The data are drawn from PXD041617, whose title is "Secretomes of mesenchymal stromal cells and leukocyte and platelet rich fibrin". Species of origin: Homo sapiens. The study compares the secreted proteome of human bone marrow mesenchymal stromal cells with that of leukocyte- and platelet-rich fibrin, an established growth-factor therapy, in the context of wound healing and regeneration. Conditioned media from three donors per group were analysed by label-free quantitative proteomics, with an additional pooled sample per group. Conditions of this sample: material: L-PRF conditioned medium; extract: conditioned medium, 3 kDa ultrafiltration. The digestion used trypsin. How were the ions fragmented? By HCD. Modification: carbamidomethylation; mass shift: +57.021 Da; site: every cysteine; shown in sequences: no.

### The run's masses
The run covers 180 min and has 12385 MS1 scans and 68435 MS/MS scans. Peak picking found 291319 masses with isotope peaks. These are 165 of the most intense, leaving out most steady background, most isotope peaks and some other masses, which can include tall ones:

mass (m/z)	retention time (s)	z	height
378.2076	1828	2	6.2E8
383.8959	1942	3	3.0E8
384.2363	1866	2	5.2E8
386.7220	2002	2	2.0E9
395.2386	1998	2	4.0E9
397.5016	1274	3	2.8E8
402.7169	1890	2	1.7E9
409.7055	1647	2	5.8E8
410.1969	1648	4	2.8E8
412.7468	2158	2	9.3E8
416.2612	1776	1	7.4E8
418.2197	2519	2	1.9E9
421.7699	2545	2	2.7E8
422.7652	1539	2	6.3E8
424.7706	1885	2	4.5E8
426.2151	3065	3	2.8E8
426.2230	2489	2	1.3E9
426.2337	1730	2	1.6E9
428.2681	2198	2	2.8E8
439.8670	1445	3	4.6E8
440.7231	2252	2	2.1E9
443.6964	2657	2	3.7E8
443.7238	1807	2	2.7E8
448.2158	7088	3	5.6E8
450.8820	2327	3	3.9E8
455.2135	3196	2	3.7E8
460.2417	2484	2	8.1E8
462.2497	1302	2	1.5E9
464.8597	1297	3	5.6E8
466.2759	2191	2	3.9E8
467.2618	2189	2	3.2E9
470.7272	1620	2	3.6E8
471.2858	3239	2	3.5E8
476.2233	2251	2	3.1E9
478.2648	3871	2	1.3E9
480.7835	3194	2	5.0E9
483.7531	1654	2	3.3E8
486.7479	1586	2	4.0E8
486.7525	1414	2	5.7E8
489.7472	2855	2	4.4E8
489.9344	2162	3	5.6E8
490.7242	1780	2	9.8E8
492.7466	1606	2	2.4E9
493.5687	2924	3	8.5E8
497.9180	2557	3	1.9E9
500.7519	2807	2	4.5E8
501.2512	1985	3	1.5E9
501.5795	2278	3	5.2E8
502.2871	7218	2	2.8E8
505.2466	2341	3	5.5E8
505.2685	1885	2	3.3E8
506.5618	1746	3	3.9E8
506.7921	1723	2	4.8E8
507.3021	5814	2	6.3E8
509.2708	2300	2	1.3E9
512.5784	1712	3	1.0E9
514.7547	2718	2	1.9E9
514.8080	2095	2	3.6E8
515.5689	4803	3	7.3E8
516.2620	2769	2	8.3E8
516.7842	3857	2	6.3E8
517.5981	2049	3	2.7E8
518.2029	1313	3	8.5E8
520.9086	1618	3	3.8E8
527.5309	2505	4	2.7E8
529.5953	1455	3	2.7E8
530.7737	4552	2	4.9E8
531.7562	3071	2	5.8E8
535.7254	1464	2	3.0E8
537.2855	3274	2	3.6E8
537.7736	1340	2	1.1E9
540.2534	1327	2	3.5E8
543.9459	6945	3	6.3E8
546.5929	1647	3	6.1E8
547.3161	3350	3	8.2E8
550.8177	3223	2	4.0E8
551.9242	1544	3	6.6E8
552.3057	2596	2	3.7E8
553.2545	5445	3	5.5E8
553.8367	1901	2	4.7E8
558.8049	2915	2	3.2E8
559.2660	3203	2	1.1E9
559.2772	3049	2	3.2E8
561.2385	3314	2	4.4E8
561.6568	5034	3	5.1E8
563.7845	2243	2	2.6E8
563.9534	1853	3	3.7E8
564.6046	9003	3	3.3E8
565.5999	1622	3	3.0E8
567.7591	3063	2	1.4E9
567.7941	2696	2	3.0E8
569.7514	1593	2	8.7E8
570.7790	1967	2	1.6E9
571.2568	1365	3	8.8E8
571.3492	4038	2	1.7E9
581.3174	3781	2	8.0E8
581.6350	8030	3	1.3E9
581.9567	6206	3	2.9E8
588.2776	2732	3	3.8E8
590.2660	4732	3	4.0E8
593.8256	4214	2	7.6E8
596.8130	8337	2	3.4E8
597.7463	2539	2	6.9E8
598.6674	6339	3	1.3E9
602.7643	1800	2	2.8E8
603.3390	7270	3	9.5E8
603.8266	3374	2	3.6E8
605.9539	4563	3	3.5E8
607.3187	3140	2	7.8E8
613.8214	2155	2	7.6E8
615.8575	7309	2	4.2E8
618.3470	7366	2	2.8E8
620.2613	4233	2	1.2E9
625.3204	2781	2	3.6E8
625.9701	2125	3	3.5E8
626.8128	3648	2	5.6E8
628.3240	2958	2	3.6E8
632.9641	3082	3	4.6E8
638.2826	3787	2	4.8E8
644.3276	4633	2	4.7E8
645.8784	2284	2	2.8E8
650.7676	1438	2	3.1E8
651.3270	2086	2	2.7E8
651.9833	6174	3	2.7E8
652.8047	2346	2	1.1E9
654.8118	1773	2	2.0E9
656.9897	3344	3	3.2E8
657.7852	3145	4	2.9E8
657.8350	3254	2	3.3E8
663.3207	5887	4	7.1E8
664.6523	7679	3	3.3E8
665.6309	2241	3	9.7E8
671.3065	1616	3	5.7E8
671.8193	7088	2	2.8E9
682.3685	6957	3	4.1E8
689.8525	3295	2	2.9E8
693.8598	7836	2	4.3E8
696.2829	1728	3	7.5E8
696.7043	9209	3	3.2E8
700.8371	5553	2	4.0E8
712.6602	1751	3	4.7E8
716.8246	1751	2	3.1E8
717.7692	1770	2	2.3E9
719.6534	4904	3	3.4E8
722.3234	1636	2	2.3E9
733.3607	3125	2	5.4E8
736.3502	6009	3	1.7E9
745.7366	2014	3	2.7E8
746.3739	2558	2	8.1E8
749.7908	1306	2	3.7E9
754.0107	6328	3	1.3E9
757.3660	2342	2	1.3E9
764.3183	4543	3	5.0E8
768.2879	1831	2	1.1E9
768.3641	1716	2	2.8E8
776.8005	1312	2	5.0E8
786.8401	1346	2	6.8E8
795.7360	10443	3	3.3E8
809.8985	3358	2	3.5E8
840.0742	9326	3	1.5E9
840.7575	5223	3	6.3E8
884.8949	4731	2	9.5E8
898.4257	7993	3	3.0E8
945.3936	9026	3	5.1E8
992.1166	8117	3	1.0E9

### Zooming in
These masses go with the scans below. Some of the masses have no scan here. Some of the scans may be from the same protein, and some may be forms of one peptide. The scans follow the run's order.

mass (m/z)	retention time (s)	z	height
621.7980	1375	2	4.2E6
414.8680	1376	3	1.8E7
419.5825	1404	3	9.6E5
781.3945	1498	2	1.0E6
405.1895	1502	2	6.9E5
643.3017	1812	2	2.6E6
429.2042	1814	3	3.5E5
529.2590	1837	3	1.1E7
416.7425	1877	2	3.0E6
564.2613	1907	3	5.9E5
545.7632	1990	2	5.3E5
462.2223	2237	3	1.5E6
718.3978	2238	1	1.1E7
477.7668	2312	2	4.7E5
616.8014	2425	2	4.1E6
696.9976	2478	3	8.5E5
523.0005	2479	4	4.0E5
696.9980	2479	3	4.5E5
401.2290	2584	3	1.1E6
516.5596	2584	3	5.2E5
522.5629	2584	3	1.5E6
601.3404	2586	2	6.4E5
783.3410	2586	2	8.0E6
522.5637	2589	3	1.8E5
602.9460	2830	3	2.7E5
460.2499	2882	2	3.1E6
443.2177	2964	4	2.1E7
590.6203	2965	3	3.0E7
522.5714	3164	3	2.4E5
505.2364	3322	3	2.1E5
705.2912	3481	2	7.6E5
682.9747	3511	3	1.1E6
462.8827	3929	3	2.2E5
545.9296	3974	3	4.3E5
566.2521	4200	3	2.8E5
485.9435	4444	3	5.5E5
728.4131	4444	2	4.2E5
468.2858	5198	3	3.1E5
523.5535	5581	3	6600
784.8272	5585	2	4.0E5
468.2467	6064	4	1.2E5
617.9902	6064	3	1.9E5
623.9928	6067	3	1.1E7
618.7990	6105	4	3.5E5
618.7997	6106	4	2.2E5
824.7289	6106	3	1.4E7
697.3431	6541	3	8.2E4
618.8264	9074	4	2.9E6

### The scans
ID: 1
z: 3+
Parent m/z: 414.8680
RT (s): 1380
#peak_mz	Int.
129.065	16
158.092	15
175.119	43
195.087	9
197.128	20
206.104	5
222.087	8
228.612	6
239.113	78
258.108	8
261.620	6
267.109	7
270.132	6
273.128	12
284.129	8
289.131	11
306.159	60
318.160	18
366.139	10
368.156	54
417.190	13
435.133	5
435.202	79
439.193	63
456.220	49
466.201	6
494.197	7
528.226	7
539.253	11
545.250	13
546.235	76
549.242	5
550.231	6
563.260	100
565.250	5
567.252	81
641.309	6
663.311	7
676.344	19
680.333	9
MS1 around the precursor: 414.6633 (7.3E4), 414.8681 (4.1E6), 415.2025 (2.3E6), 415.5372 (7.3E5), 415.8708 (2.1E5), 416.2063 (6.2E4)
Peak annotations: 175.119 -> y1; 306.159 -> y2; 435.202 -> y3; 563.260 -> y4; 676.344 -> y5; 239.113 -> b2; 368.156 -> b3; 439.193 -> b4; 567.252 -> b5; 284.129 -> b5(2+); 680.333 -> b6; 158.092 -> y1-NH3; 289.131 -> y2-NH3; 417.190 -> y3-H2O; 545.250 -> y4-H2O; 546.235 -> y4-NH3; 273.128 -> y4-H2O(2+); 549.242 -> b5-H2O; 663.311 -> b6-NH3; 539.253 -> a5; 258.108 -> int(QE); 267.109 -> int(HE); 466.201 -> int(HEAQ)
Ranking:
1) THEAQIQEMR, 99%

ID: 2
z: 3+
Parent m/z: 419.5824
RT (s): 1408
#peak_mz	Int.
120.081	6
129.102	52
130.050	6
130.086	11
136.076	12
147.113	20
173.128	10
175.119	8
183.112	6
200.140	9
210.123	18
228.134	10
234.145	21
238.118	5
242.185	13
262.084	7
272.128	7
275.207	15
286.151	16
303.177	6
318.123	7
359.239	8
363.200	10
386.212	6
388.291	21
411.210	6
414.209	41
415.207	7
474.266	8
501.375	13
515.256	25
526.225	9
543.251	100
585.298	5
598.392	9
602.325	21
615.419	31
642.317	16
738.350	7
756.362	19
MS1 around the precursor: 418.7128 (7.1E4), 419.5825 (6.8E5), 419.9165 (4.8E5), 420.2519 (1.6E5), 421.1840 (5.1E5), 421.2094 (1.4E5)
Peak annotations: 147.113 -> y1; 275.207 -> y2; 388.291 -> y3; 501.375 -> y4; 615.419 -> y5; 286.151 -> b2; 414.209 -> b3; 543.251 -> b4; 272.128 -> b4(2+); 642.317 -> b5; 756.362 -> b6; 129.102 -> y1-H2O; 130.086 -> y1-NH3; 598.392 -> y5-NH3; 526.225 -> b4-NH3; 738.350 -> b6-H2O; 386.212 -> a3; 515.256 -> a4; 200.140 -> int(NI-CO); 228.134 -> int(NI); 242.185 -> int(LK)
Ranking:
1) REQEVNILKK, 99%

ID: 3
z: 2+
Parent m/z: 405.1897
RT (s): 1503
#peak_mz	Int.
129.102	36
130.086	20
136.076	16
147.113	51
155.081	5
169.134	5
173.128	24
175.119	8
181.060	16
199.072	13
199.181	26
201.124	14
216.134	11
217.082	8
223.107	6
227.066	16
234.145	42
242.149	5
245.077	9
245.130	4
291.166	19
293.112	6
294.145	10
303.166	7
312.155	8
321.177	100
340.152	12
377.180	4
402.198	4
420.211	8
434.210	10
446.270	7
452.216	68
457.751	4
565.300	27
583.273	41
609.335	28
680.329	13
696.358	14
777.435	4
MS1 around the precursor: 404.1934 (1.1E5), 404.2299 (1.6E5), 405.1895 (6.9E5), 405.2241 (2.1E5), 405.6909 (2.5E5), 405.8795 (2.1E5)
Peak annotations: 147.113 -> y1; 234.145 -> y2; 321.177 -> y3; 452.216 -> y4; 565.300 -> y5; 680.329 -> y6; 245.077 -> b2; 129.102 -> y1-H2O; 130.086 -> y1-NH3; 216.134 -> y2-H2O; 303.166 -> y3-H2O; 434.210 -> y4-H2O; 227.066 -> b2-H2O; 340.152 -> b3-H2O; 217.082 -> a2; 245.130 -> int(LM)
Ranking:
1) EDLMSSK, 99%

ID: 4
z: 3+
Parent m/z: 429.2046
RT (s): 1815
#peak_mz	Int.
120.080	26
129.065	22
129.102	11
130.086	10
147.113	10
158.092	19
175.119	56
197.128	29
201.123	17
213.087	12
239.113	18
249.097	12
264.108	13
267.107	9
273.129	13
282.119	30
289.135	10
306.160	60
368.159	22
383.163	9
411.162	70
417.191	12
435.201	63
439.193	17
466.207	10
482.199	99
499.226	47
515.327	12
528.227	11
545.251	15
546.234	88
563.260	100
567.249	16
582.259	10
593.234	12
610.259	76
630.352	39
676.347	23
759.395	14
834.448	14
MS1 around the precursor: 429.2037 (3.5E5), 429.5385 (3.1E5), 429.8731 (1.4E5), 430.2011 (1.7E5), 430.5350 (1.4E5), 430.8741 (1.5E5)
Against scan 1, this peptide measures about 43.01 Da heavier. Shared peaks include scan 1's y1, y2, y3, y4 and y5. Moved by the same mass: that scan's b2 to 282.119, b3 to 411.162, b4 to 482.199, b5 to 610.259.
Peak annotations: 175.119 -> y1; 306.160 -> y2; 435.201 -> y3; 563.260 -> y4; 676.347 -> y5; 282.119 -> b2; 411.162 -> b3; 482.199 -> b4; 610.259 -> b5; 158.092 -> y1-NH3; 289.135 -> y2-NH3; 417.191 -> y3-H2O; 545.251 -> y4-H2O; 546.234 -> y4-NH3; 273.129 -> y4-H2O(2+); 264.108 -> b2-H2O; 593.234 -> b5-NH3; 383.163 -> a3; 582.259 -> a5; 239.113 -> int(HE-CO); 249.097 -> int(HE-H2O); 267.107 -> int(HE); 466.207 -> int(HEAQ)
Ranking:
1) (carb)-THEAQIQEMR, 90%

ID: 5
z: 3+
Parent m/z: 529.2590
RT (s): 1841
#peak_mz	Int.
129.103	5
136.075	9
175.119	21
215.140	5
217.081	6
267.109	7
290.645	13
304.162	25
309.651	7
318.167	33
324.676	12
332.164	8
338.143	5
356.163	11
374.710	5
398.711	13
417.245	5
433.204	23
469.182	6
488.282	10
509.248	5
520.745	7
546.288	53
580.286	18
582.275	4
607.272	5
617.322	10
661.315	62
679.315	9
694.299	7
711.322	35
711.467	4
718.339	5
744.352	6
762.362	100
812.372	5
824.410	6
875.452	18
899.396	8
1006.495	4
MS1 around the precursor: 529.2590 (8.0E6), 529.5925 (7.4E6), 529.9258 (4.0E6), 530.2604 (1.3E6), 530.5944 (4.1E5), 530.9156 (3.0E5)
Peak annotations: 175.119 -> y1; 304.162 -> y2; 433.204 -> y3; 546.288 -> y4; 661.315 -> y5; 762.362 -> y6; 875.452 -> y7; 1006.495 -> y8; 509.248 -> b4; 580.286 -> b5; 290.645 -> b5(2+); 711.322 -> b6; 356.163 -> b6(2+); 824.410 -> b7; 520.745 -> b9(2+); 744.352 -> y6-H2O; 694.299 -> b6-NH3; 215.140 -> int(IT); 217.081 -> int(TD); 267.109 -> int(HE); 338.143 -> int(HEA)
Ranking:
1) NKHEAMITDLEER, 99%

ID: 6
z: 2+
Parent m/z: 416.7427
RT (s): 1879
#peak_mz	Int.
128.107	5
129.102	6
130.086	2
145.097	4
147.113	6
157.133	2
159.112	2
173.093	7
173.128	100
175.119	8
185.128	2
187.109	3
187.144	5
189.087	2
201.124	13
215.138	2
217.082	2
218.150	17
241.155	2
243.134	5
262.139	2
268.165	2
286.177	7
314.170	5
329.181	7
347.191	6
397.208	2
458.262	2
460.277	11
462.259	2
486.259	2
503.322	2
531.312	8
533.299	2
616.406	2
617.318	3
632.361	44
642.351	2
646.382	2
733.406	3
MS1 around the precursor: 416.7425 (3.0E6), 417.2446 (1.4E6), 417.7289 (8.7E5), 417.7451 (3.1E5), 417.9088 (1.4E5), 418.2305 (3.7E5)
Peak annotations: 147.113 -> y1; 218.150 -> y2; 347.191 -> y3; 460.277 -> y4; 531.312 -> y5; 632.361 -> y6; 201.124 -> b2; 129.102 -> y1-H2O; 130.086 -> y1-NH3; 329.181 -> y3-H2O; 173.128 -> a2; 145.097 -> int(TA-CO); 157.133 -> int(AL-CO); 173.093 -> int(TA); 185.128 -> int(AL); 187.144 -> int(IT-CO); 215.138 -> int(IT); 243.134 -> int(LE); 268.165 -> int(ITA-H2O); 286.177 -> int(ITA); 314.170 -> int(ALE)
Ranking:
1) SITALEAK, 99%

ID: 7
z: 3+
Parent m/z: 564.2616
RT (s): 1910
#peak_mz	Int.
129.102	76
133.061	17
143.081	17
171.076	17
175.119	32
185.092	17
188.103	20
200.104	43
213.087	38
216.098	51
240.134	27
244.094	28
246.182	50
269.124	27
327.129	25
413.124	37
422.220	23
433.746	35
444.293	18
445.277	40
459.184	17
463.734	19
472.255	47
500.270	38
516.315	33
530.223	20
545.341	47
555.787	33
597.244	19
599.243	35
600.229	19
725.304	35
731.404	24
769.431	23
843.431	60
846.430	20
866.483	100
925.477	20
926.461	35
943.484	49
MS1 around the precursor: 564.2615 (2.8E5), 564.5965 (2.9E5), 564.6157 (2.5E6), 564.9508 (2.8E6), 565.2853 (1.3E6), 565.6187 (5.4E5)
Peak annotations: 246.182 -> y2; 445.277 -> y4; 516.315 -> y5; 731.404 -> y7; 846.430 -> y8; 943.484 -> y9; 216.098 -> b2; 459.184 -> b4; 530.223 -> b5; 925.477 -> y9-H2O; 926.461 -> y9-NH3; 463.734 -> y9-NH3(2+); 599.243 -> b6-H2O; 600.229 -> b6-NH3; 188.103 -> a2; 327.129 -> int(PDN)
Ranking:
1) NTDQASMPDNTAAQKV, 99%

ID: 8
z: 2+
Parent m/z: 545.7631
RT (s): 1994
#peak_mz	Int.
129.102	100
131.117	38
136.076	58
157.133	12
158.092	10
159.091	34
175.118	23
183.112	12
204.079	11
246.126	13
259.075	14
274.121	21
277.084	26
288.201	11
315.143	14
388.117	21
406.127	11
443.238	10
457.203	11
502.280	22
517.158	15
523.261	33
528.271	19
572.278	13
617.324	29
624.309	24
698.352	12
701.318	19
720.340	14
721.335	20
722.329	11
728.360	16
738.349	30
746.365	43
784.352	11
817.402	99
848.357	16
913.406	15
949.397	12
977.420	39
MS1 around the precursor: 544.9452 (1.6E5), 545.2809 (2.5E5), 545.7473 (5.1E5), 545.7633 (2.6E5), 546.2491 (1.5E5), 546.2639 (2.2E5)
Peak annotations: 175.118 -> y1; 288.201 -> y2; 617.324 -> y5; 746.365 -> y6; 817.402 -> y7; 274.121 -> b2; 158.092 -> y1-NH3; 528.271 -> y4-H2O; 728.360 -> y6-H2O; 246.126 -> a2
Ranking:
1) LCAEAEELR, 99%

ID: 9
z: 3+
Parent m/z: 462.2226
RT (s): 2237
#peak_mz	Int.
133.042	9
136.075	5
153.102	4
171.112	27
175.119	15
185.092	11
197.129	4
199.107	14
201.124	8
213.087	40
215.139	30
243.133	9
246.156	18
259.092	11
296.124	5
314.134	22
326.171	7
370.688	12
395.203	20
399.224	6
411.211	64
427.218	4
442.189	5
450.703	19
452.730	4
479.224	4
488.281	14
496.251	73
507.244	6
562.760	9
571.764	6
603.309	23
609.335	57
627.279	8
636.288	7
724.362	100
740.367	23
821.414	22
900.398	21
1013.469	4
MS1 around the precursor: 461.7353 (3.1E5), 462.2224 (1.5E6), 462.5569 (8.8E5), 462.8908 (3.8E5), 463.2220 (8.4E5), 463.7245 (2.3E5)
Peak annotations: 175.119 -> y1; 246.156 -> y2; 488.281 -> y4; 603.309 -> y5; 740.367 -> y6; 370.688 -> y6(2+); 900.398 -> y7; 450.703 -> y7(2+); 507.244 -> y8(2+); 571.764 -> y9(2+); 636.288 -> y10(2+); 243.133 -> b2; 442.189 -> y7-NH3(2+); 562.760 -> y9-H2O(2+); 627.279 -> b5-H2O; 215.139 -> a2; 133.042 -> C(cam) immonium
Ranking:
1) LEEICHDLEAR, 99%

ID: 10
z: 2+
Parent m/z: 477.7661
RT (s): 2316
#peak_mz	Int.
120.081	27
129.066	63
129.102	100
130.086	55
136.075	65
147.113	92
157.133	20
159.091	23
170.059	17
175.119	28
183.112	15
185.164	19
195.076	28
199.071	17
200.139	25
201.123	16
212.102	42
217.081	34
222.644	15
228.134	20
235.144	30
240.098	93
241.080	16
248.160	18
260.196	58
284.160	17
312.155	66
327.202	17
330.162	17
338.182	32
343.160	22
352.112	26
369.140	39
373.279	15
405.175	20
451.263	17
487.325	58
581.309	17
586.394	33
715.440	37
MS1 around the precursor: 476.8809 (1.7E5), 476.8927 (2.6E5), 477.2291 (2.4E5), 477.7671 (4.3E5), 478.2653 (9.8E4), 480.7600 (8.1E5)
Peak annotations: 147.113 -> y1; 260.196 -> y2; 373.279 -> y3; 487.325 -> y4; 586.394 -> y5; 715.440 -> y6; 240.098 -> b2; 369.140 -> b3; 129.102 -> y1-H2O; 130.086 -> y1-NH3; 352.112 -> b3-NH3; 212.102 -> a2; 327.202 -> int(VNI); 343.160 -> int(EVN)
Ranking:
1) (pyro)-EQEVNILK, 75%

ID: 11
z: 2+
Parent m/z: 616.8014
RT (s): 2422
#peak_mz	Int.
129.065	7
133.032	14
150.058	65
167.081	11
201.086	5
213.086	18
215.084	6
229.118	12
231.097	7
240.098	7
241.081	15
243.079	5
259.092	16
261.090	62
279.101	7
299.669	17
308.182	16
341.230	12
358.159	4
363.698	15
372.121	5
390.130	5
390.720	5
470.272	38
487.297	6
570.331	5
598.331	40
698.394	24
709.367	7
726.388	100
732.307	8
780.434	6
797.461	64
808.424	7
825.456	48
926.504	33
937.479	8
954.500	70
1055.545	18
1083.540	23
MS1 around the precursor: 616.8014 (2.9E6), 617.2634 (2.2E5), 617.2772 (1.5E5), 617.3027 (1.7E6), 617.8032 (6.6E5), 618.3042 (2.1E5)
Peak annotations: 150.058 -> y1; 279.101 -> y2; 341.230 -> b3; 470.272 -> b4; 598.331 -> b5; 299.669 -> b5(2+); 726.388 -> b6; 363.698 -> b6(2+); 825.456 -> b7; 954.500 -> b8; 1083.540 -> b9; 261.090 -> y2-H2O; 390.130 -> y3-H2O; 709.367 -> b6-NH3; 808.424 -> b7-NH3; 937.479 -> b8-NH3; 570.331 -> a5; 698.394 -> a6; 797.461 -> a7; 926.504 -> a8; 1055.545 -> a9; 229.118 -> int(VE); 231.097 -> int(EE-CO); 241.081 -> int(EE-H2O); 259.092 -> int(EE); 358.159 -> int(VEE)
Ranking:
1) RALEQQVEEM, 99%

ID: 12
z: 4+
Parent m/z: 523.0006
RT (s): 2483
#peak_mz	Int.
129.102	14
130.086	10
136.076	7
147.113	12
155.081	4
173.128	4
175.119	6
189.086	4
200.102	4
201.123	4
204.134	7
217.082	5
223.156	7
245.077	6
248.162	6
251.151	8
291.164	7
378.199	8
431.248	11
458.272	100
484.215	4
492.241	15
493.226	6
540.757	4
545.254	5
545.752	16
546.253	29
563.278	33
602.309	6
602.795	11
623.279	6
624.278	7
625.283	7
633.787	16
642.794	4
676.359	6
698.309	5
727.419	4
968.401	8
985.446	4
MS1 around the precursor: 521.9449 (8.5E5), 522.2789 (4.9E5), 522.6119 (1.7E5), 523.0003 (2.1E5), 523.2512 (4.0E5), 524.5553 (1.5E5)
Peak annotations: 147.113 -> y1; 204.134 -> y2; 291.164 -> y3; 378.199 -> y4; 492.241 -> y5; 563.278 -> y6; 676.359 -> y7; 545.254 -> y15(3+); 200.102 -> b2; 985.446 -> b8; 493.226 -> b8(2+); 642.794 -> b11(2+); 129.102 -> y1-H2O; 130.086 -> y1-NH3; 546.253 -> y6-NH3; 968.401 -> b8-NH3; 484.215 -> b8-H2O(2+); 540.757 -> b9-H2O(2+); 633.787 -> b11-H2O(2+); 698.309 -> b12-H2O(2+); 217.082 -> int(DE-CO); 245.077 -> int(DE)
Ranking:
1) QAQQERDELADEIANSSGK, 99%

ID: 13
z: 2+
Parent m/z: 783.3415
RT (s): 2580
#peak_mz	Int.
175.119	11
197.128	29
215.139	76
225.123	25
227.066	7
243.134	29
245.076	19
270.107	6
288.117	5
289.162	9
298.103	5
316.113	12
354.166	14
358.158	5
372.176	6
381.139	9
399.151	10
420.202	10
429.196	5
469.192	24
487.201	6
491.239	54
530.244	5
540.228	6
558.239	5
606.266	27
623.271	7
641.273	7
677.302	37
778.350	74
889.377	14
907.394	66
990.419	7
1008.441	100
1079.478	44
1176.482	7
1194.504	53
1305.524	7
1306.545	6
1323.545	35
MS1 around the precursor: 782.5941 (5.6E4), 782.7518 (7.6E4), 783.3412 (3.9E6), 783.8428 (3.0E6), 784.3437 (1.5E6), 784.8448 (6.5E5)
Peak annotations: 175.119 -> y1; 289.162 -> y2; 420.202 -> y3; 491.239 -> y4; 606.266 -> y5; 677.302 -> y6; 778.350 -> y7; 907.394 -> y8; 1008.441 -> y9; 1079.478 -> y10; 1194.504 -> y11; 1323.545 -> y12; 243.134 -> b2; 372.176 -> b3; 487.201 -> b4; 558.239 -> b5; 889.377 -> b8; 1305.524 -> y12-H2O; 225.123 -> b2-H2O; 354.166 -> b3-H2O; 469.192 -> b4-H2O; 540.228 -> b5-H2O; 641.273 -> b6-H2O; 215.139 -> a2; 530.244 -> a5; 227.066 -> int(ED-H2O); 245.076 -> int(ED); 270.107 -> int(DAT-H2O); 288.117 -> int(DAT); 298.103 -> int(EDA-H2O); 316.113 -> int(EDA); 358.158 -> int(LED); 429.196 -> int(LEDA)
Ranking:
1) ELEDATETADAMNR, 99%

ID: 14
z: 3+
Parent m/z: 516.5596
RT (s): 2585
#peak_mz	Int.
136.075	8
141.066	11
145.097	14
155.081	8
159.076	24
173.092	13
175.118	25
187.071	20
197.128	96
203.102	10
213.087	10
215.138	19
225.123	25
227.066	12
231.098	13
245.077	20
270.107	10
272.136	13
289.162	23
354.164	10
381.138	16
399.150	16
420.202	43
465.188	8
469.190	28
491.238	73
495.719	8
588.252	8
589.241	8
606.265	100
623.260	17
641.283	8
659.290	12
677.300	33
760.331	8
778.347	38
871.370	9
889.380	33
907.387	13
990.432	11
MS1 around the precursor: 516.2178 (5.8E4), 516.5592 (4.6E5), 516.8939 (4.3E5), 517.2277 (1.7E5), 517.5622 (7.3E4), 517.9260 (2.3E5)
Relative to scan 13, this peptide measures about 18.01 Da lighter. Recurring here: scan 13's y1, y2, y3, y4, y5, y6, y7 and y8. Moved by the same mass: scan 13's b8 to 871.370, y9 to 990.432.
Peak annotations: 175.118 -> y1; 289.162 -> y2; 420.202 -> y3; 491.238 -> y4; 606.265 -> y5; 677.300 -> y6; 778.347 -> y7; 907.387 -> y8; 990.432 -> y9; 495.719 -> y9(2+); 641.283 -> b6; 871.370 -> b8; 272.136 -> y2-NH3; 588.252 -> y5-H2O; 589.241 -> y5-NH3; 659.290 -> y6-H2O; 760.331 -> y7-H2O; 889.380 -> y8-H2O; 225.123 -> b2-H2O; 354.164 -> b3-H2O; 469.190 -> b4-H2O; 623.260 -> b6-H2O; 215.138 -> a2; 145.097 -> int(TA-CO); 155.081 -> int(AT(-h2o)); 159.076 -> int(DA-CO); 173.092 -> int(TA); 187.071 -> int(DA); 203.102 -> int(ET-CO); 213.087 -> int(T(-h2o)E); 227.066 -> int(ED-H2O); 231.098 -> int(ET); 245.077 -> int(ED); 270.107 -> int(DAT(-h2o)); 399.150 -> int(EDAT(-h2o))
Ranking:
1) ELEDAT(-h2o)ETADAMNR, 70%
2) ELEDATE(-h2o)TADAMNR, 10%
The peaks do not settle the modification site.

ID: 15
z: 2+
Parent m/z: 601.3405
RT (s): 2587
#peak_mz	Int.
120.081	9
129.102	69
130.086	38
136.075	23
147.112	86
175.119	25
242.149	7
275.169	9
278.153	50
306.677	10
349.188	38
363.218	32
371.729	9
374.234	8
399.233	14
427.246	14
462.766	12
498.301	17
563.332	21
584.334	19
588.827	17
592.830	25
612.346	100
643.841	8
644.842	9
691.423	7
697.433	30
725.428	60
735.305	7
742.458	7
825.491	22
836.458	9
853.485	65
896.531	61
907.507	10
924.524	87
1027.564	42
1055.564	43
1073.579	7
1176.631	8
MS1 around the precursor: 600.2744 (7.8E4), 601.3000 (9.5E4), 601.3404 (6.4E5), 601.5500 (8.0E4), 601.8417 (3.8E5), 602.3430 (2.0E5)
Peak annotations: 147.112 -> y1; 278.153 -> y2; 349.188 -> y3; 399.233 -> b3; 498.301 -> b4; 612.346 -> b5; 306.677 -> b5(2+); 725.428 -> b6; 363.218 -> b6(2+); 853.485 -> b7; 427.246 -> b7(2+); 924.524 -> b8; 462.766 -> b8(2+); 1055.564 -> b9; 129.102 -> y1-H2O; 130.086 -> y1-NH3; 1027.564 -> y9-H2O; 836.458 -> b7-NH3; 697.433 -> a6; 825.491 -> a7; 896.531 -> a8; 592.830 -> precursor-NH3(2+); 242.149 -> int(LQ)
Ranking:
1) RLEVNLQAMK, 99%

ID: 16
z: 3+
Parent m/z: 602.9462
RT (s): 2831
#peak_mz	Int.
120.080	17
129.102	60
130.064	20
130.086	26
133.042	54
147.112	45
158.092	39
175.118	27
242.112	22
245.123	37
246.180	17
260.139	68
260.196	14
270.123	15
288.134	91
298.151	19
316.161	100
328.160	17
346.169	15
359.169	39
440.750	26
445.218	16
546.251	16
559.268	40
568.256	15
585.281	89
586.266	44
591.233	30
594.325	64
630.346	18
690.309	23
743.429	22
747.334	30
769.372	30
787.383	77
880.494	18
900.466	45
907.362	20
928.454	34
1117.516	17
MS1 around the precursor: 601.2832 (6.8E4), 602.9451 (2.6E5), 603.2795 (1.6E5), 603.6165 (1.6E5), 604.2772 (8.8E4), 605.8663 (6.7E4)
Peak annotations: 147.112 -> y1; 246.180 -> y2; 787.383 -> y7; 900.466 -> y8; 1117.516 -> y10; 559.268 -> y10(2+); 260.139 -> b2; 690.309 -> b6; 747.334 -> b7; 907.362 -> b8; 129.102 -> y1-H2O; 130.086 -> y1-NH3; 769.372 -> y7-H2O; 133.042 -> C(cam) immonium
Ranking:
1) KMEDSVGCLET(-h2o)AEEVK, 40%
2) KMEDSVGCLE(-h2o)TAEEVK, 15%
3) KMEDSVGCLETAE(-h2o)EVK, 15%
4) KMEDSVGCLETAEE(-h2o)VK, 15%
The peaks do not settle the modification site.

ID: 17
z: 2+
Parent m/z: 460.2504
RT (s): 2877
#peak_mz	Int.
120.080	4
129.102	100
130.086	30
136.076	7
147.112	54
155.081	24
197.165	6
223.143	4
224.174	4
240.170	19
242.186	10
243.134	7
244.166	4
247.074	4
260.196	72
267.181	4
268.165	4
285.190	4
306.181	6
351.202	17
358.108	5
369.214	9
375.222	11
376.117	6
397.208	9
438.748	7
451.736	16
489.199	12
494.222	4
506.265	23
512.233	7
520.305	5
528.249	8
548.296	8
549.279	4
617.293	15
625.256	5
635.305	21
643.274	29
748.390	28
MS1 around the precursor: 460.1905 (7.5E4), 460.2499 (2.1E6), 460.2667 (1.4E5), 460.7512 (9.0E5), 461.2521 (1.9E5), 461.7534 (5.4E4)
Peak annotations: 147.112 -> y1; 260.196 -> y2; 375.222 -> y3; 506.265 -> y4; 635.305 -> y5; 748.390 -> y6; 285.190 -> b2; 129.102 -> y1-H2O; 130.086 -> y1-NH3; 242.186 -> y2-H2O; 617.293 -> y5-H2O; 267.181 -> b2-H2O; 268.165 -> b2-NH3; 397.208 -> b3-NH3; 528.249 -> b4-NH3; 643.274 -> b5-NH3; 451.736 -> precursor-NH3(2+); 243.134 -> int(LE); 247.074 -> int(MD); 358.108 -> int(EMD-H2O); 376.117 -> int(EMD); 489.199 -> int(LEMD)
Ranking:
1) (carb)-KLEMDLK, 90%

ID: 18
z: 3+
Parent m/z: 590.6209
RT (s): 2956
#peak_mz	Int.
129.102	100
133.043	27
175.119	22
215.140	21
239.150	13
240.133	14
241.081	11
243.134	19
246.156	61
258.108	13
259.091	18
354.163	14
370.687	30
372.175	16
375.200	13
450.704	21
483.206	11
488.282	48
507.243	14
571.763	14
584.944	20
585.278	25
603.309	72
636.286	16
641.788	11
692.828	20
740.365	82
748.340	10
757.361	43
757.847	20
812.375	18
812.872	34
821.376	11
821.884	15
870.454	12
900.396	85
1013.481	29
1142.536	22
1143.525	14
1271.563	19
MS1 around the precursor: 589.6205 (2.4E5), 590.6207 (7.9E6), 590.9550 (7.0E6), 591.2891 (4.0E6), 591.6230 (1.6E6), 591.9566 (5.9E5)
Relative to scan 9, the neutral mass is about 385.19 Da heavier. Recurring here: that scan's y5, y6, y6(2+), y7, y7(2+), y8(2+), y9(2+) and y10(2+).
Peak annotations: 175.119 -> y1; 246.156 -> y2; 375.200 -> y3; 488.282 -> y4; 603.309 -> y5; 740.365 -> y6; 370.687 -> y6(2+); 900.396 -> y7; 450.704 -> y7(2+); 1013.481 -> y8; 507.243 -> y8(2+); 571.763 -> y9(2+); 1271.563 -> y10; 636.286 -> y10(2+); 692.828 -> y11(2+); 821.376 -> y13(2+); 870.454 -> b7; 641.788 -> b10(2+); 748.340 -> y12-H2O(2+); 812.375 -> y13-H2O(2+); 812.872 -> y13-NH3(2+); 239.150 -> b2-H2O; 240.133 -> b2-NH3; 584.944 -> precursor-NH3(3+); 215.140 -> int(EL-CO); 241.081 -> int(EE-H2O); 243.134 -> int(EL); 258.108 -> int(QE); 259.091 -> int(EE); 354.163 -> int(ELE-H2O); 372.175 -> int(ELE); 133.043 -> C(cam) immonium; 585.278 -> precursor-NH3(3+) M+1; 821.884 -> y13(2+) M+1
Ranking:
1) KQELEEICHDLEAR, 99%

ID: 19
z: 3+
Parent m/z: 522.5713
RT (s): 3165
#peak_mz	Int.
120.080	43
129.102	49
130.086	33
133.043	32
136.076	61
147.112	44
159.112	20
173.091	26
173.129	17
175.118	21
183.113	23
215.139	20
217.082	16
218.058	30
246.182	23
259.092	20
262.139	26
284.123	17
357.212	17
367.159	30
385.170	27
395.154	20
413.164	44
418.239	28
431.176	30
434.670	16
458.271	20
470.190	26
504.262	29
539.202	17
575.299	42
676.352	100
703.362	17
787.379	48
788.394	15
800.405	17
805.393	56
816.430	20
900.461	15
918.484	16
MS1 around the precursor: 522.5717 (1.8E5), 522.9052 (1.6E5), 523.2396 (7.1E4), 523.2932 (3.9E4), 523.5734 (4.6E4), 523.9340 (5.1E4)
Peak annotations: 147.112 -> y1; 246.182 -> y2; 504.262 -> y4; 575.299 -> y5; 676.352 -> y6; 805.393 -> y7; 918.484 -> y8; 431.176 -> b4; 129.102 -> y1-H2O; 130.086 -> y1-NH3; 357.212 -> y3-H2O; 787.379 -> y7-H2O; 900.461 -> y8-H2O; 413.164 -> b4-H2O; 470.190 -> b5-H2O; 217.082 -> a2; 173.091 -> int(TA); 218.058 -> int(GC); 259.092 -> int(EE); 133.043 -> C(cam) immonium
Ranking:
1) EDSVGCLETAEEVK, 99%

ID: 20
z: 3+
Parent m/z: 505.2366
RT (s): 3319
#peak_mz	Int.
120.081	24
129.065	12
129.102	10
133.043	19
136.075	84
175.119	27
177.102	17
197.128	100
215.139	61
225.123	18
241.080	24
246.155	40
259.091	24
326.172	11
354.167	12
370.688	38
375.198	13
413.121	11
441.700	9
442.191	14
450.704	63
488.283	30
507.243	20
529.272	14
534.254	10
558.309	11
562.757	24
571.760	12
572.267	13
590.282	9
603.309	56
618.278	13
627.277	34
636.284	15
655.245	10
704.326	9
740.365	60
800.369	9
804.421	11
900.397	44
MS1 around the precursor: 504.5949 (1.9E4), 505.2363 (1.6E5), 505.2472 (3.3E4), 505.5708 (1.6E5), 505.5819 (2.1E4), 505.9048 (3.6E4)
Compared with scan 9, the neutral mass is about 129.04 Da heavier. The peaks in common include that scan's y5, y6, y6(2+), y7, y7(2+), y8(2+), y9(2+) and y10(2+).
Peak annotations: 175.119 -> y1; 246.155 -> y2; 375.198 -> y3; 488.283 -> y4; 603.309 -> y5; 740.365 -> y6; 370.688 -> y6(2+); 900.397 -> y7; 450.704 -> y7(2+); 507.243 -> y8(2+); 571.760 -> y9(2+); 636.284 -> y10(2+); 441.700 -> y7-H2O(2+); 442.191 -> y7-NH3(2+); 562.757 -> y9-H2O(2+); 627.277 -> y10-H2O(2+); 225.123 -> b2-H2O; 354.167 -> b3-H2O; 215.139 -> a2; 241.080 -> int(EE-H2O); 259.091 -> int(EE); 413.121 -> int(CHD); 133.043 -> C(cam) immonium
Ranking:
1) ELEEICHDLEAR, 99%

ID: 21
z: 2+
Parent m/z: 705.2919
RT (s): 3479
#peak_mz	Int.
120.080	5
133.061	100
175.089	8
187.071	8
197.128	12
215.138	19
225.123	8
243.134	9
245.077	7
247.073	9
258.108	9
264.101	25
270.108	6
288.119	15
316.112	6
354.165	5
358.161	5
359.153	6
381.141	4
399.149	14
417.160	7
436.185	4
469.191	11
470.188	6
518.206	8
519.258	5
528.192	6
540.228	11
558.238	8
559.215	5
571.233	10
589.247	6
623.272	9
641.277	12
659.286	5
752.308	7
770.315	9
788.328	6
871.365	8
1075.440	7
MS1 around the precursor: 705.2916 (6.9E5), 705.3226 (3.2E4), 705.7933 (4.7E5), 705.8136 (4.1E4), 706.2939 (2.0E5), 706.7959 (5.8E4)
Relative to scan 13, the neutral mass is about 156.10 Da lighter. Shared peaks include that scan's b2 and b5. Moved by the same mass: that scan's y2 to 133.061 (y1 here), y3 to 264.101 (y2 here).
Peak annotations: 133.061 -> y1; 264.101 -> y2; 243.134 -> b2; 558.238 -> b5; 659.286 -> b6; 788.328 -> b7; 1075.440 -> b10; 247.073 -> y2-NH3; 225.123 -> b2-H2O; 354.165 -> b3-H2O; 469.191 -> b4-H2O; 540.228 -> b5-H2O; 641.277 -> b6-H2O; 770.315 -> b7-H2O; 871.365 -> b8-H2O; 215.138 -> a2; 187.071 -> int(DA); 245.077 -> int(ED); 258.108 -> int(ADA); 270.108 -> int(DAT-H2O); 288.119 -> int(DAT); 316.112 -> int(EDA); 358.161 -> int(LED); 359.153 -> int(TADA); 417.160 -> int(EDAT)
Ranking:
1) ELEDATETADAMN, 99%

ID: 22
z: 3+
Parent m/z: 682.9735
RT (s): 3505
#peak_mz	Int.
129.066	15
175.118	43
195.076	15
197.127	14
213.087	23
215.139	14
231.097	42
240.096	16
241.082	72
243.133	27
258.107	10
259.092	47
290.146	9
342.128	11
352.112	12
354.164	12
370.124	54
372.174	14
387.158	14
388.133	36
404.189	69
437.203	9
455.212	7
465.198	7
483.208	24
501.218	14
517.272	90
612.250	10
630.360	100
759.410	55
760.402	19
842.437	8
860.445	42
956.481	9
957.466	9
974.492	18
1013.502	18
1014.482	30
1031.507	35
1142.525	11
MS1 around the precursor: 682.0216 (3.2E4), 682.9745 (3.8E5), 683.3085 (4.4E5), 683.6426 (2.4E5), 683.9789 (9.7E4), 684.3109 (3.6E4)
Peak annotations: 175.118 -> y1; 290.146 -> y2; 404.189 -> y3; 517.272 -> y4; 630.360 -> y5; 860.445 -> y7; 974.492 -> y8; 1031.507 -> y9; 259.092 -> b2; 388.133 -> b3; 501.218 -> b4; 387.158 -> y3-NH3; 842.437 -> y7-H2O; 956.481 -> y8-H2O; 957.466 -> y8-NH3; 1013.502 -> y9-H2O; 1014.482 -> y9-NH3; 241.082 -> b2-H2O; 370.124 -> b3-H2O; 483.208 -> b4-H2O; 612.250 -> b5-H2O; 231.097 -> a2; 215.139 -> int(EL-CO); 240.096 -> int(EQ-H2O); 243.133 -> int(EL); 258.107 -> int(EQ); 354.164 -> int(EEL-H2O); 372.174 -> int(EEL)
Ranking:
1) EEELEEEQGNTELINDR, 99%

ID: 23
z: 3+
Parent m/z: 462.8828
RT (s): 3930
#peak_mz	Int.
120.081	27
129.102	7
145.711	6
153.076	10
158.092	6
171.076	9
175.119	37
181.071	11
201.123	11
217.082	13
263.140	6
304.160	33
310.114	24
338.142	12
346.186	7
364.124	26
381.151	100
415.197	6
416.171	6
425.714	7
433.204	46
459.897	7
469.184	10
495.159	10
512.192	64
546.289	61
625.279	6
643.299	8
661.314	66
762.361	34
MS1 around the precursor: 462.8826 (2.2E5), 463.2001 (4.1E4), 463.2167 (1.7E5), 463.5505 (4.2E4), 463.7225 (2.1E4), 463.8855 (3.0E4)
Relative to scan 5, the neutral mass is about 199.13 Da lighter. Shared peaks include that scan's y1, y2, y3, y4, y5 and y6. Shifted by that mass: that scan's b4 to 310.114 (b2 here), b5 to 381.151 (b3 here), b6 to 512.192 (b4 here), b7 to 625.279 (b5 here).
Peak annotations: 175.119 -> y1; 304.160 -> y2; 433.204 -> y3; 546.289 -> y4; 661.314 -> y5; 762.361 -> y6; 181.071 -> b1; 310.114 -> b2; 381.151 -> b3; 512.192 -> b4; 625.279 -> b5; 158.092 -> y1-NH3; 415.197 -> y3-H2O; 643.299 -> y5-H2O; 153.076 -> a1; 217.082 -> int(TD)
Ranking:
1) (carb)-HEAMITDLEER, 90%

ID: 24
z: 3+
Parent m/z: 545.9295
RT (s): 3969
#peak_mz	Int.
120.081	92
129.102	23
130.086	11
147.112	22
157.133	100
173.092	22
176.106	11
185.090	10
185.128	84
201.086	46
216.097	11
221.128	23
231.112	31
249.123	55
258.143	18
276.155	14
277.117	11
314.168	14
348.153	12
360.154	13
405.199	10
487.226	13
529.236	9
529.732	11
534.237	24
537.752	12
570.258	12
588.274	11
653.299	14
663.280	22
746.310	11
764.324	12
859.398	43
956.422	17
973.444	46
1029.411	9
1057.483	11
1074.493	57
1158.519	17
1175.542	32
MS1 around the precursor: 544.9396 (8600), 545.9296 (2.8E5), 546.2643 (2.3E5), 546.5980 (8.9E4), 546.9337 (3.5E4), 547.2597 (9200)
Peak annotations: 147.112 -> y1; 276.155 -> y2; 405.199 -> y3; 534.237 -> y4; 663.280 -> y5; 746.310 -> y6; 859.398 -> y7; 973.444 -> y8; 487.226 -> y8(2+); 1074.493 -> y9; 537.752 -> y9(2+); 1175.542 -> y10; 588.274 -> y10(2+); 185.128 -> b2; 314.168 -> b3; 129.102 -> y1-H2O; 130.086 -> y1-NH3; 258.143 -> y2-H2O; 956.422 -> y8-NH3; 529.236 -> y9-NH3(2+); 1158.519 -> y10-NH3; 653.299 -> y11-NH3(2+); 157.133 -> a2; 173.092 -> int(AE-CO); 201.086 -> int(AE); 216.097 -> int(TN); 221.128 -> int(FT-CO); 231.112 -> int(FT-H2O); 249.123 -> int(FT); 277.117 -> int(EF); 348.153 -> int(AEF); 120.081 -> F immonium
Ranking:
1) IAEFTTNLT(-h2o)EEEEK, 80%

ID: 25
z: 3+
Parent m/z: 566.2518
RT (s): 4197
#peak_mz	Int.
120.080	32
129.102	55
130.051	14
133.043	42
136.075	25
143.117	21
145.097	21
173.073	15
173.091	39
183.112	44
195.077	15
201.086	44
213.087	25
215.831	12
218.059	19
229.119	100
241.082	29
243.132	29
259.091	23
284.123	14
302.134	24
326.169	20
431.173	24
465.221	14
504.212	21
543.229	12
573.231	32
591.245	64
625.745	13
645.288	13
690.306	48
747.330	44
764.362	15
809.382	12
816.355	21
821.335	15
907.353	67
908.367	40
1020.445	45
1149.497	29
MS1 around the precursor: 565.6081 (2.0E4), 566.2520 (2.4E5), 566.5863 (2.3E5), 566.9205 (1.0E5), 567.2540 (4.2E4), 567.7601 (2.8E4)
Peak annotations: 504.212 -> b4; 591.245 -> b5; 690.306 -> b6; 747.330 -> b7; 907.353 -> b8; 1020.445 -> b9; 1149.497 -> b10; 229.119 -> y2-H2O; 573.231 -> b5-H2O; 284.123 -> int(DSV-H2O); 302.134 -> int(DSV); 431.173 -> int(EDSV); 133.043 -> C(cam) immonium
Ranking:
1) KMEDSVGCLETAEEV, 99%

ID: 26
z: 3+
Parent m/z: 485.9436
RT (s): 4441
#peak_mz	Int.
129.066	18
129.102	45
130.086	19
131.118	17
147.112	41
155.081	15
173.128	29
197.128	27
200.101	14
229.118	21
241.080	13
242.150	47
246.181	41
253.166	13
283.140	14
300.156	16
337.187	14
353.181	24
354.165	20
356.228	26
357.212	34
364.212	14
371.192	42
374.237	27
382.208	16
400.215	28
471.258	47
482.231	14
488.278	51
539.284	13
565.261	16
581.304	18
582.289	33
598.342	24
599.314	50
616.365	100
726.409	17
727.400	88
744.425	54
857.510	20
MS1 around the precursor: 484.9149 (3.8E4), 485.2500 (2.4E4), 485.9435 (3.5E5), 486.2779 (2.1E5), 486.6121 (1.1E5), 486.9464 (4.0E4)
Peak annotations: 147.112 -> y1; 246.181 -> y2; 374.237 -> y3; 616.365 -> y5; 744.425 -> y6; 857.510 -> y7; 400.215 -> b3; 471.258 -> b4; 599.314 -> b5; 300.156 -> b5(2+); 129.102 -> y1-H2O; 130.086 -> y1-NH3; 356.228 -> y3-H2O; 357.212 -> y3-NH3; 726.409 -> y6-H2O; 727.400 -> y6-NH3; 253.166 -> b2-H2O; 382.208 -> b3-H2O; 581.304 -> b5-H2O; 582.289 -> b5-NH3; 200.101 -> int(AQ); 229.118 -> int(VE); 242.150 -> int(QL); 353.181 -> int(LQE-H2O); 371.192 -> int(LQE)
Ranking:
1) (carb)-KVEAQLQELQVK, 90%

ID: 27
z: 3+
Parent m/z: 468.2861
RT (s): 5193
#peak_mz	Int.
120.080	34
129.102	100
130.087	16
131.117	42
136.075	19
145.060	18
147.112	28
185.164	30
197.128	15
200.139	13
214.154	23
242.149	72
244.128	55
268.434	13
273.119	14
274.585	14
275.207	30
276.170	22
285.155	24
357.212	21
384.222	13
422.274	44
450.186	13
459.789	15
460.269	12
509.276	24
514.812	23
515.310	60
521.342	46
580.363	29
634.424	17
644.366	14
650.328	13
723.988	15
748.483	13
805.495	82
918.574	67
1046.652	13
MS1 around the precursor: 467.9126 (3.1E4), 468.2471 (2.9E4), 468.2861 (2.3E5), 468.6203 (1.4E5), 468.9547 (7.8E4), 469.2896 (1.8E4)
Peak annotations: 147.112 -> y1; 275.207 -> y2; 422.274 -> y3; 521.342 -> y4; 634.424 -> y5; 805.495 -> y7; 918.574 -> y8; 459.789 -> y8(2+); 580.363 -> y10(2+); 145.060 -> b2; 244.128 -> b3; 357.212 -> b4; 129.102 -> y1-H2O; 130.087 -> y1-NH3; 515.310 -> y9-NH3(2+); 214.154 -> int(LQ-CO); 242.149 -> int(LQ); 276.170 -> int(FK); 285.155 -> int(LGN); 384.222 -> int(GNIV); 120.080 -> F immonium
Ranking:
1) SGVLQLGNIVFKK, 99%

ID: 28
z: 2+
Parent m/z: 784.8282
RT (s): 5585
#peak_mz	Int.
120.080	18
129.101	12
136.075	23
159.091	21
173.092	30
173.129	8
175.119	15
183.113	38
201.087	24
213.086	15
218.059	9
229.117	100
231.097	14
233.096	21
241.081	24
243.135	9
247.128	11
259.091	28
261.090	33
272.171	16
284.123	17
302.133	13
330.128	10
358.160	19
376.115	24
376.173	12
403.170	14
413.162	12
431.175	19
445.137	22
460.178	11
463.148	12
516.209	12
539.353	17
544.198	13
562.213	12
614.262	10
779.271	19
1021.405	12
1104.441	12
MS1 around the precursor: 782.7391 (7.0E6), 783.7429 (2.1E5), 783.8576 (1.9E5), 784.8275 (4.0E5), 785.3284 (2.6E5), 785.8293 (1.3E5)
Against scan 25, this peptide measures about 128.09 Da lighter. Moved by the same mass: scan 25's b4 to 376.115 (b3 here), b5 to 463.148 (b4 here), b6 to 562.213 (b5 here), b8 to 779.271 (b7 here), b10 to 1021.405 (b9 here).
Peak annotations: 247.128 -> y2; 376.173 -> y3; 261.090 -> b2; 376.115 -> b3; 463.148 -> b4; 562.213 -> b5; 779.271 -> b7; 1021.405 -> b9; 229.117 -> y2-H2O; 358.160 -> y3-H2O; 445.137 -> b4-H2O; 544.198 -> b5-H2O; 1104.441 -> b10-H2O; 233.096 -> a2; 173.092 -> int(TA); 201.087 -> int(AE); 213.086 -> int(ET-H2O); 218.059 -> int(GC); 231.097 -> int(ET); 241.081 -> int(EE-H2O); 243.135 -> int(LE); 259.091 -> int(EE); 284.123 -> int(DSV-H2O); 302.133 -> int(DSV); 330.128 -> int(AEE); 431.175 -> int(EDSV)
Ranking:
1) MEDSVGCLETAEEV, 99%

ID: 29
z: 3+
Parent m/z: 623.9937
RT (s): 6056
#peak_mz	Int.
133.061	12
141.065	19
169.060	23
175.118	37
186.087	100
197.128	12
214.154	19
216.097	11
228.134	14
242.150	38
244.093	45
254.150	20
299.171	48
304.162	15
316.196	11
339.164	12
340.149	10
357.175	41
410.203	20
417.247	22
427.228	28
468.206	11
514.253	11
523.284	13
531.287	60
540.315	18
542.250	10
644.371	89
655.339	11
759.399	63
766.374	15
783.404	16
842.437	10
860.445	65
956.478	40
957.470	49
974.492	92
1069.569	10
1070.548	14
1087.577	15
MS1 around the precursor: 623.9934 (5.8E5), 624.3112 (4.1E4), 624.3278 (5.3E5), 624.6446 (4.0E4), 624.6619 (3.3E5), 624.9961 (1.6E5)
Peak annotations: 175.118 -> y1; 304.162 -> y2; 417.247 -> y3; 531.287 -> y4; 644.371 -> y5; 759.399 -> y6; 860.445 -> y7; 974.492 -> y8; 1087.577 -> y9; 186.087 -> b2; 299.171 -> b3; 427.228 -> b4; 540.315 -> b5; 655.339 -> b6; 783.404 -> b7; 842.437 -> y7-H2O; 956.478 -> y8-H2O; 957.470 -> y8-NH3; 1069.569 -> y9-H2O; 1070.548 -> y9-NH3; 169.060 -> b2-NH3; 410.203 -> b4-NH3; 523.284 -> b5-NH3; 766.374 -> b7-NH3; 214.154 -> int(LQ-CO); 216.097 -> int(NT); 228.134 -> int(NL); 242.150 -> int(LQ); 244.093 -> int(DQ); 357.175 -> int(QID)
Ranking:
1) ANLQIDQINTDLNLER, 99%

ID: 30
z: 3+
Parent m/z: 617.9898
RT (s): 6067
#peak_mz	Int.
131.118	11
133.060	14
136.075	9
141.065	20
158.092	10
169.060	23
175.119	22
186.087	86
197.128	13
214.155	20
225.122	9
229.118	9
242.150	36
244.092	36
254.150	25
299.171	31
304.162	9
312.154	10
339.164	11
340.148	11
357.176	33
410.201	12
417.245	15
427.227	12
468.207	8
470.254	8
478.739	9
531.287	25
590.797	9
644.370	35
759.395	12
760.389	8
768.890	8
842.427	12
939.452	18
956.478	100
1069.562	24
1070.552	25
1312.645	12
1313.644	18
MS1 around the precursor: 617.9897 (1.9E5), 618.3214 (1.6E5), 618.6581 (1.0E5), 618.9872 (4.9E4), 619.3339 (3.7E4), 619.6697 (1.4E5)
Against scan 29, the neutral mass is about 18.01 Da lighter. The peaks in common include scan 29's b3, b4, y1, y2, y3, y4, y5 and y6. Moved by the same mass: scan 29's y7 to 842.427, y8 to 956.478, y9 to 1069.562.
Peak annotations: 175.119 -> y1; 304.162 -> y2; 417.245 -> y3; 531.287 -> y4; 644.370 -> y5; 759.395 -> y6; 842.427 -> y7; 956.478 -> y8; 478.739 -> y8(2+); 1069.562 -> y9; 1312.645 -> y11; 186.087 -> b2; 299.171 -> b3; 427.227 -> b4; 939.452 -> y8-NH3; 590.797 -> y10-NH3(2+); 768.890 -> y13-NH3(2+); 169.060 -> b2-NH3; 410.201 -> b4-NH3; 158.092 -> a2; 214.155 -> int(LQ-CO); 229.118 -> int(ID); 242.150 -> int(LQ); 244.092 -> int(DQ); 312.154 -> int(T(-h2o)DL); 357.176 -> int(QID); 1313.644 -> y11 M+1
Ranking:
1) ANLQIDQINT(-h2o)DLNLER, 90%

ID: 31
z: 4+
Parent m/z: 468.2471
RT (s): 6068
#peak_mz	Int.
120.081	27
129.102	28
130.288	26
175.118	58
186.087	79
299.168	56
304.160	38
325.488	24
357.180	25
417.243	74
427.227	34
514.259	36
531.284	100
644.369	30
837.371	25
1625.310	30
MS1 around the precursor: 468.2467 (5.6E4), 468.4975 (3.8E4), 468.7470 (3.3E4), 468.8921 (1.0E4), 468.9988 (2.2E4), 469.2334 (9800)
Same neutral mass as scan 29, in a different charge state and at about the same time. The peaks in common include that scan's b2, b3, b4, y1, y2, y3, y4 and y5.
Peak annotations: 175.118 -> y1; 304.160 -> y2; 417.243 -> y3; 531.284 -> y4; 644.369 -> y5; 186.087 -> b2; 299.168 -> b3; 427.227 -> b4; 514.259 -> y4-NH3
Ranking:
1) ANLQIDQINTDLNLER, 99%

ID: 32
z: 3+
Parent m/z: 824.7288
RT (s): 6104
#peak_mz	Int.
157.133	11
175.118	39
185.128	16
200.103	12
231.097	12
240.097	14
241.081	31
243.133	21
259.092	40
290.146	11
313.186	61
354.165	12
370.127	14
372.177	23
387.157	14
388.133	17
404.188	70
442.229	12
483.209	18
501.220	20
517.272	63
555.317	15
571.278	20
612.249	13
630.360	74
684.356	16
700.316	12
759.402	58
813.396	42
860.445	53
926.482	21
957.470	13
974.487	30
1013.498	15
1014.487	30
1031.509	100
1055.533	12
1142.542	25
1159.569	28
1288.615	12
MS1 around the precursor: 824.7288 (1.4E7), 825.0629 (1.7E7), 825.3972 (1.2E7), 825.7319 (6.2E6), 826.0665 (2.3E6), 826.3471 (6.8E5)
Relative to scan 22, the neutral mass is about 425.27 Da heavier. The peaks in common include scan 22's y1, y2, y3, y4, y5, y7, y8 and y9. Moved by the same mass: scan 22's b2 to 684.356 (b6 here), b3 to 813.396 (b7 here), b4 to 926.482 (b8 here).
Peak annotations: 175.118 -> y1; 290.146 -> y2; 404.188 -> y3; 517.272 -> y4; 630.360 -> y5; 759.402 -> y6; 860.445 -> y7; 974.487 -> y8; 1031.509 -> y9; 1159.569 -> y10; 1288.615 -> y11; 185.128 -> b2; 313.186 -> b3; 555.317 -> b5; 684.356 -> b6; 813.396 -> b7; 926.482 -> b8; 1055.533 -> b9; 387.157 -> y3-NH3; 957.470 -> y8-NH3; 1013.498 -> y9-H2O; 1014.487 -> y9-NH3; 1142.542 -> y10-NH3; 571.278 -> y10-H2O(2+); 157.133 -> a2; 200.103 -> int(AQ); 231.097 -> int(TE); 241.081 -> int(EE-H2O); 243.133 -> int(LE); 259.092 -> int(EE); 354.165 -> int(LEE-H2O); 370.127 -> int(EEE-H2O); 372.177 -> int(LEE); 388.133 -> int(EEE); 442.229 -> int(AQLE); 501.220 -> int(LEEE)
Ranking:
1) IAQLEEELEEEQGNTELINDR, 99%

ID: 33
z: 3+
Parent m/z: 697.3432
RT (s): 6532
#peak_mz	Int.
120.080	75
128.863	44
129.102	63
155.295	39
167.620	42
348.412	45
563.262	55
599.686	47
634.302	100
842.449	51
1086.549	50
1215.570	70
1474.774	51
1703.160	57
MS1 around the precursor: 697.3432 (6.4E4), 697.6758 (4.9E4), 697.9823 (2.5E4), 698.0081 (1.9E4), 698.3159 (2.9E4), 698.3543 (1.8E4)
Peak annotations: 563.262 -> y5; 634.302 -> y6; 842.449 -> b7; 1086.549 -> b9; 1215.570 -> b10; 129.102 -> y1-H2O
Ranking:
1) KTQLEELEDELQATEDAK, 90%

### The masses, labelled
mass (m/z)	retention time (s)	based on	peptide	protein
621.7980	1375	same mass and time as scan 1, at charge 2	THEAQIQEMR	MYH9
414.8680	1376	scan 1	THEAQIQEMR	MYH9
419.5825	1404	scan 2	REQEVNILKK	MYH9
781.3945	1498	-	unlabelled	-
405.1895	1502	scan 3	EDLMSSK	MYH9 (or a close relative)
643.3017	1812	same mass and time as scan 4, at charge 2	(carb)-THEAQIQEMR	MYH9
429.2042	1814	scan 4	(carb)-THEAQIQEMR	MYH9
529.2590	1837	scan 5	NKHEAMITDLEER	MYH9
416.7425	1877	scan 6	SITALEAK	MYH9
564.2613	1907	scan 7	NTDQASMPDNTAAQKV	MYH9 (or a close relative)
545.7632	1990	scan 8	LCAEAEELR	MYH9
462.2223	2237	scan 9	LEEICHDLEAR	MYH9
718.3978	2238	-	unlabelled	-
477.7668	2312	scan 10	(pyro)-EQEVNILK (uncertain)	MYH9, if the peptide is right
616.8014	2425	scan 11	RALEQQVEEM	MYH9 (or a close relative)
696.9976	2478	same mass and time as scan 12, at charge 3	QAQQERDELADEIANSSGK	MYH9
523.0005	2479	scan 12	QAQQERDELADEIANSSGK	MYH9
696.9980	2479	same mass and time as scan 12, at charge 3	QAQQERDELADEIANSSGK	MYH9
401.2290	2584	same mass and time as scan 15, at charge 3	RLEVNLQAMK	MYH9
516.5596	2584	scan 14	ELEDAT(-h2o)ETADAMNR (uncertain)	MYH9, if the peptide is right
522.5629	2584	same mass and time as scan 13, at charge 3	ELEDATETADAMNR	MYH9
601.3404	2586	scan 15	RLEVNLQAMK	MYH9
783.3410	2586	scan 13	ELEDATETADAMNR	MYH9
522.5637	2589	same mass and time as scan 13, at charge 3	ELEDATETADAMNR	MYH9
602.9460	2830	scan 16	KMEDSVGCLET(-h2o)AEEVK (site uncertain)	MYH9
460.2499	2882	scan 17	(carb)-KLEMDLK	MYH9
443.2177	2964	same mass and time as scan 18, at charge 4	KQELEEICHDLEAR	MYH9
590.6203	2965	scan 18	KQELEEICHDLEAR	MYH9
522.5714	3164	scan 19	EDSVGCLETAEEVK	MYH9
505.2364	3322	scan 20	ELEEICHDLEAR	MYH9
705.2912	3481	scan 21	ELEDATETADAMN	MYH9
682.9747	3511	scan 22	EEELEEEQGNTELINDR	MYH9
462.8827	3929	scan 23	(carb)-HEAMITDLEER	MYH9
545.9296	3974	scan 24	IAEFTTNLT(-h2o)EEEEK (uncertain)	MYH9, if the peptide is right
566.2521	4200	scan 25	KMEDSVGCLETAEEV	MYH9
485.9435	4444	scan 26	(carb)-KVEAQLQELQVK	MYH9
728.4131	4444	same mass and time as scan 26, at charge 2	(carb)-KVEAQLQELQVK	MYH9
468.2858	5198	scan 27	SGVLQLGNIVFKK	MYH9
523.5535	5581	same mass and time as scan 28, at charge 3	MEDSVGCLETAEEV	MYH9
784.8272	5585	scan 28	MEDSVGCLETAEEV	MYH9
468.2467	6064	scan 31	ANLQIDQINTDLNLER	MYH9
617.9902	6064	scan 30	ANLQIDQINT(-h2o)DLNLER	MYH9
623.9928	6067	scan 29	ANLQIDQINTDLNLER	MYH9
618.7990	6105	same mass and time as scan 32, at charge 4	IAQLEEELEEEQGNTELINDR	MYH9
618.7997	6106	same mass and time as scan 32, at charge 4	IAQLEEELEEEQGNTELINDR	MYH9
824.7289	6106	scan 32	IAQLEEELEEEQGNTELINDR	MYH9
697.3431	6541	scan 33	KTQLEELEDELQATEDAK	MYH9 (or a close relative)
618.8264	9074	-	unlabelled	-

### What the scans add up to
- Scans 1, 2, 3, 4, 5, 6, 7, 8, 9, 11, 12, 13, 15, 16, 17, 18, 19, 20, 21, 22, 23, 25, 26, 27, 28, 29, 30, 31, 32 and 33: 27 peptides of Myosin-9 (MYH9, P35579). These scans cover residues 344-356, 359-374, 895-903, 910-923, 1023-1035, 1165-1174, 1182-1191, 1249-1260, 1372-1387, 1507-1513, 1528-1555, 1557-1566, 1614-1620, 1698-1716, 1731-1751, 1755-1770, 1808-1815 and 1899-1912 of its 1960 residues. 4 of the peptides could also come from a close relative. Scans 10, 14 and 24 may belong here too.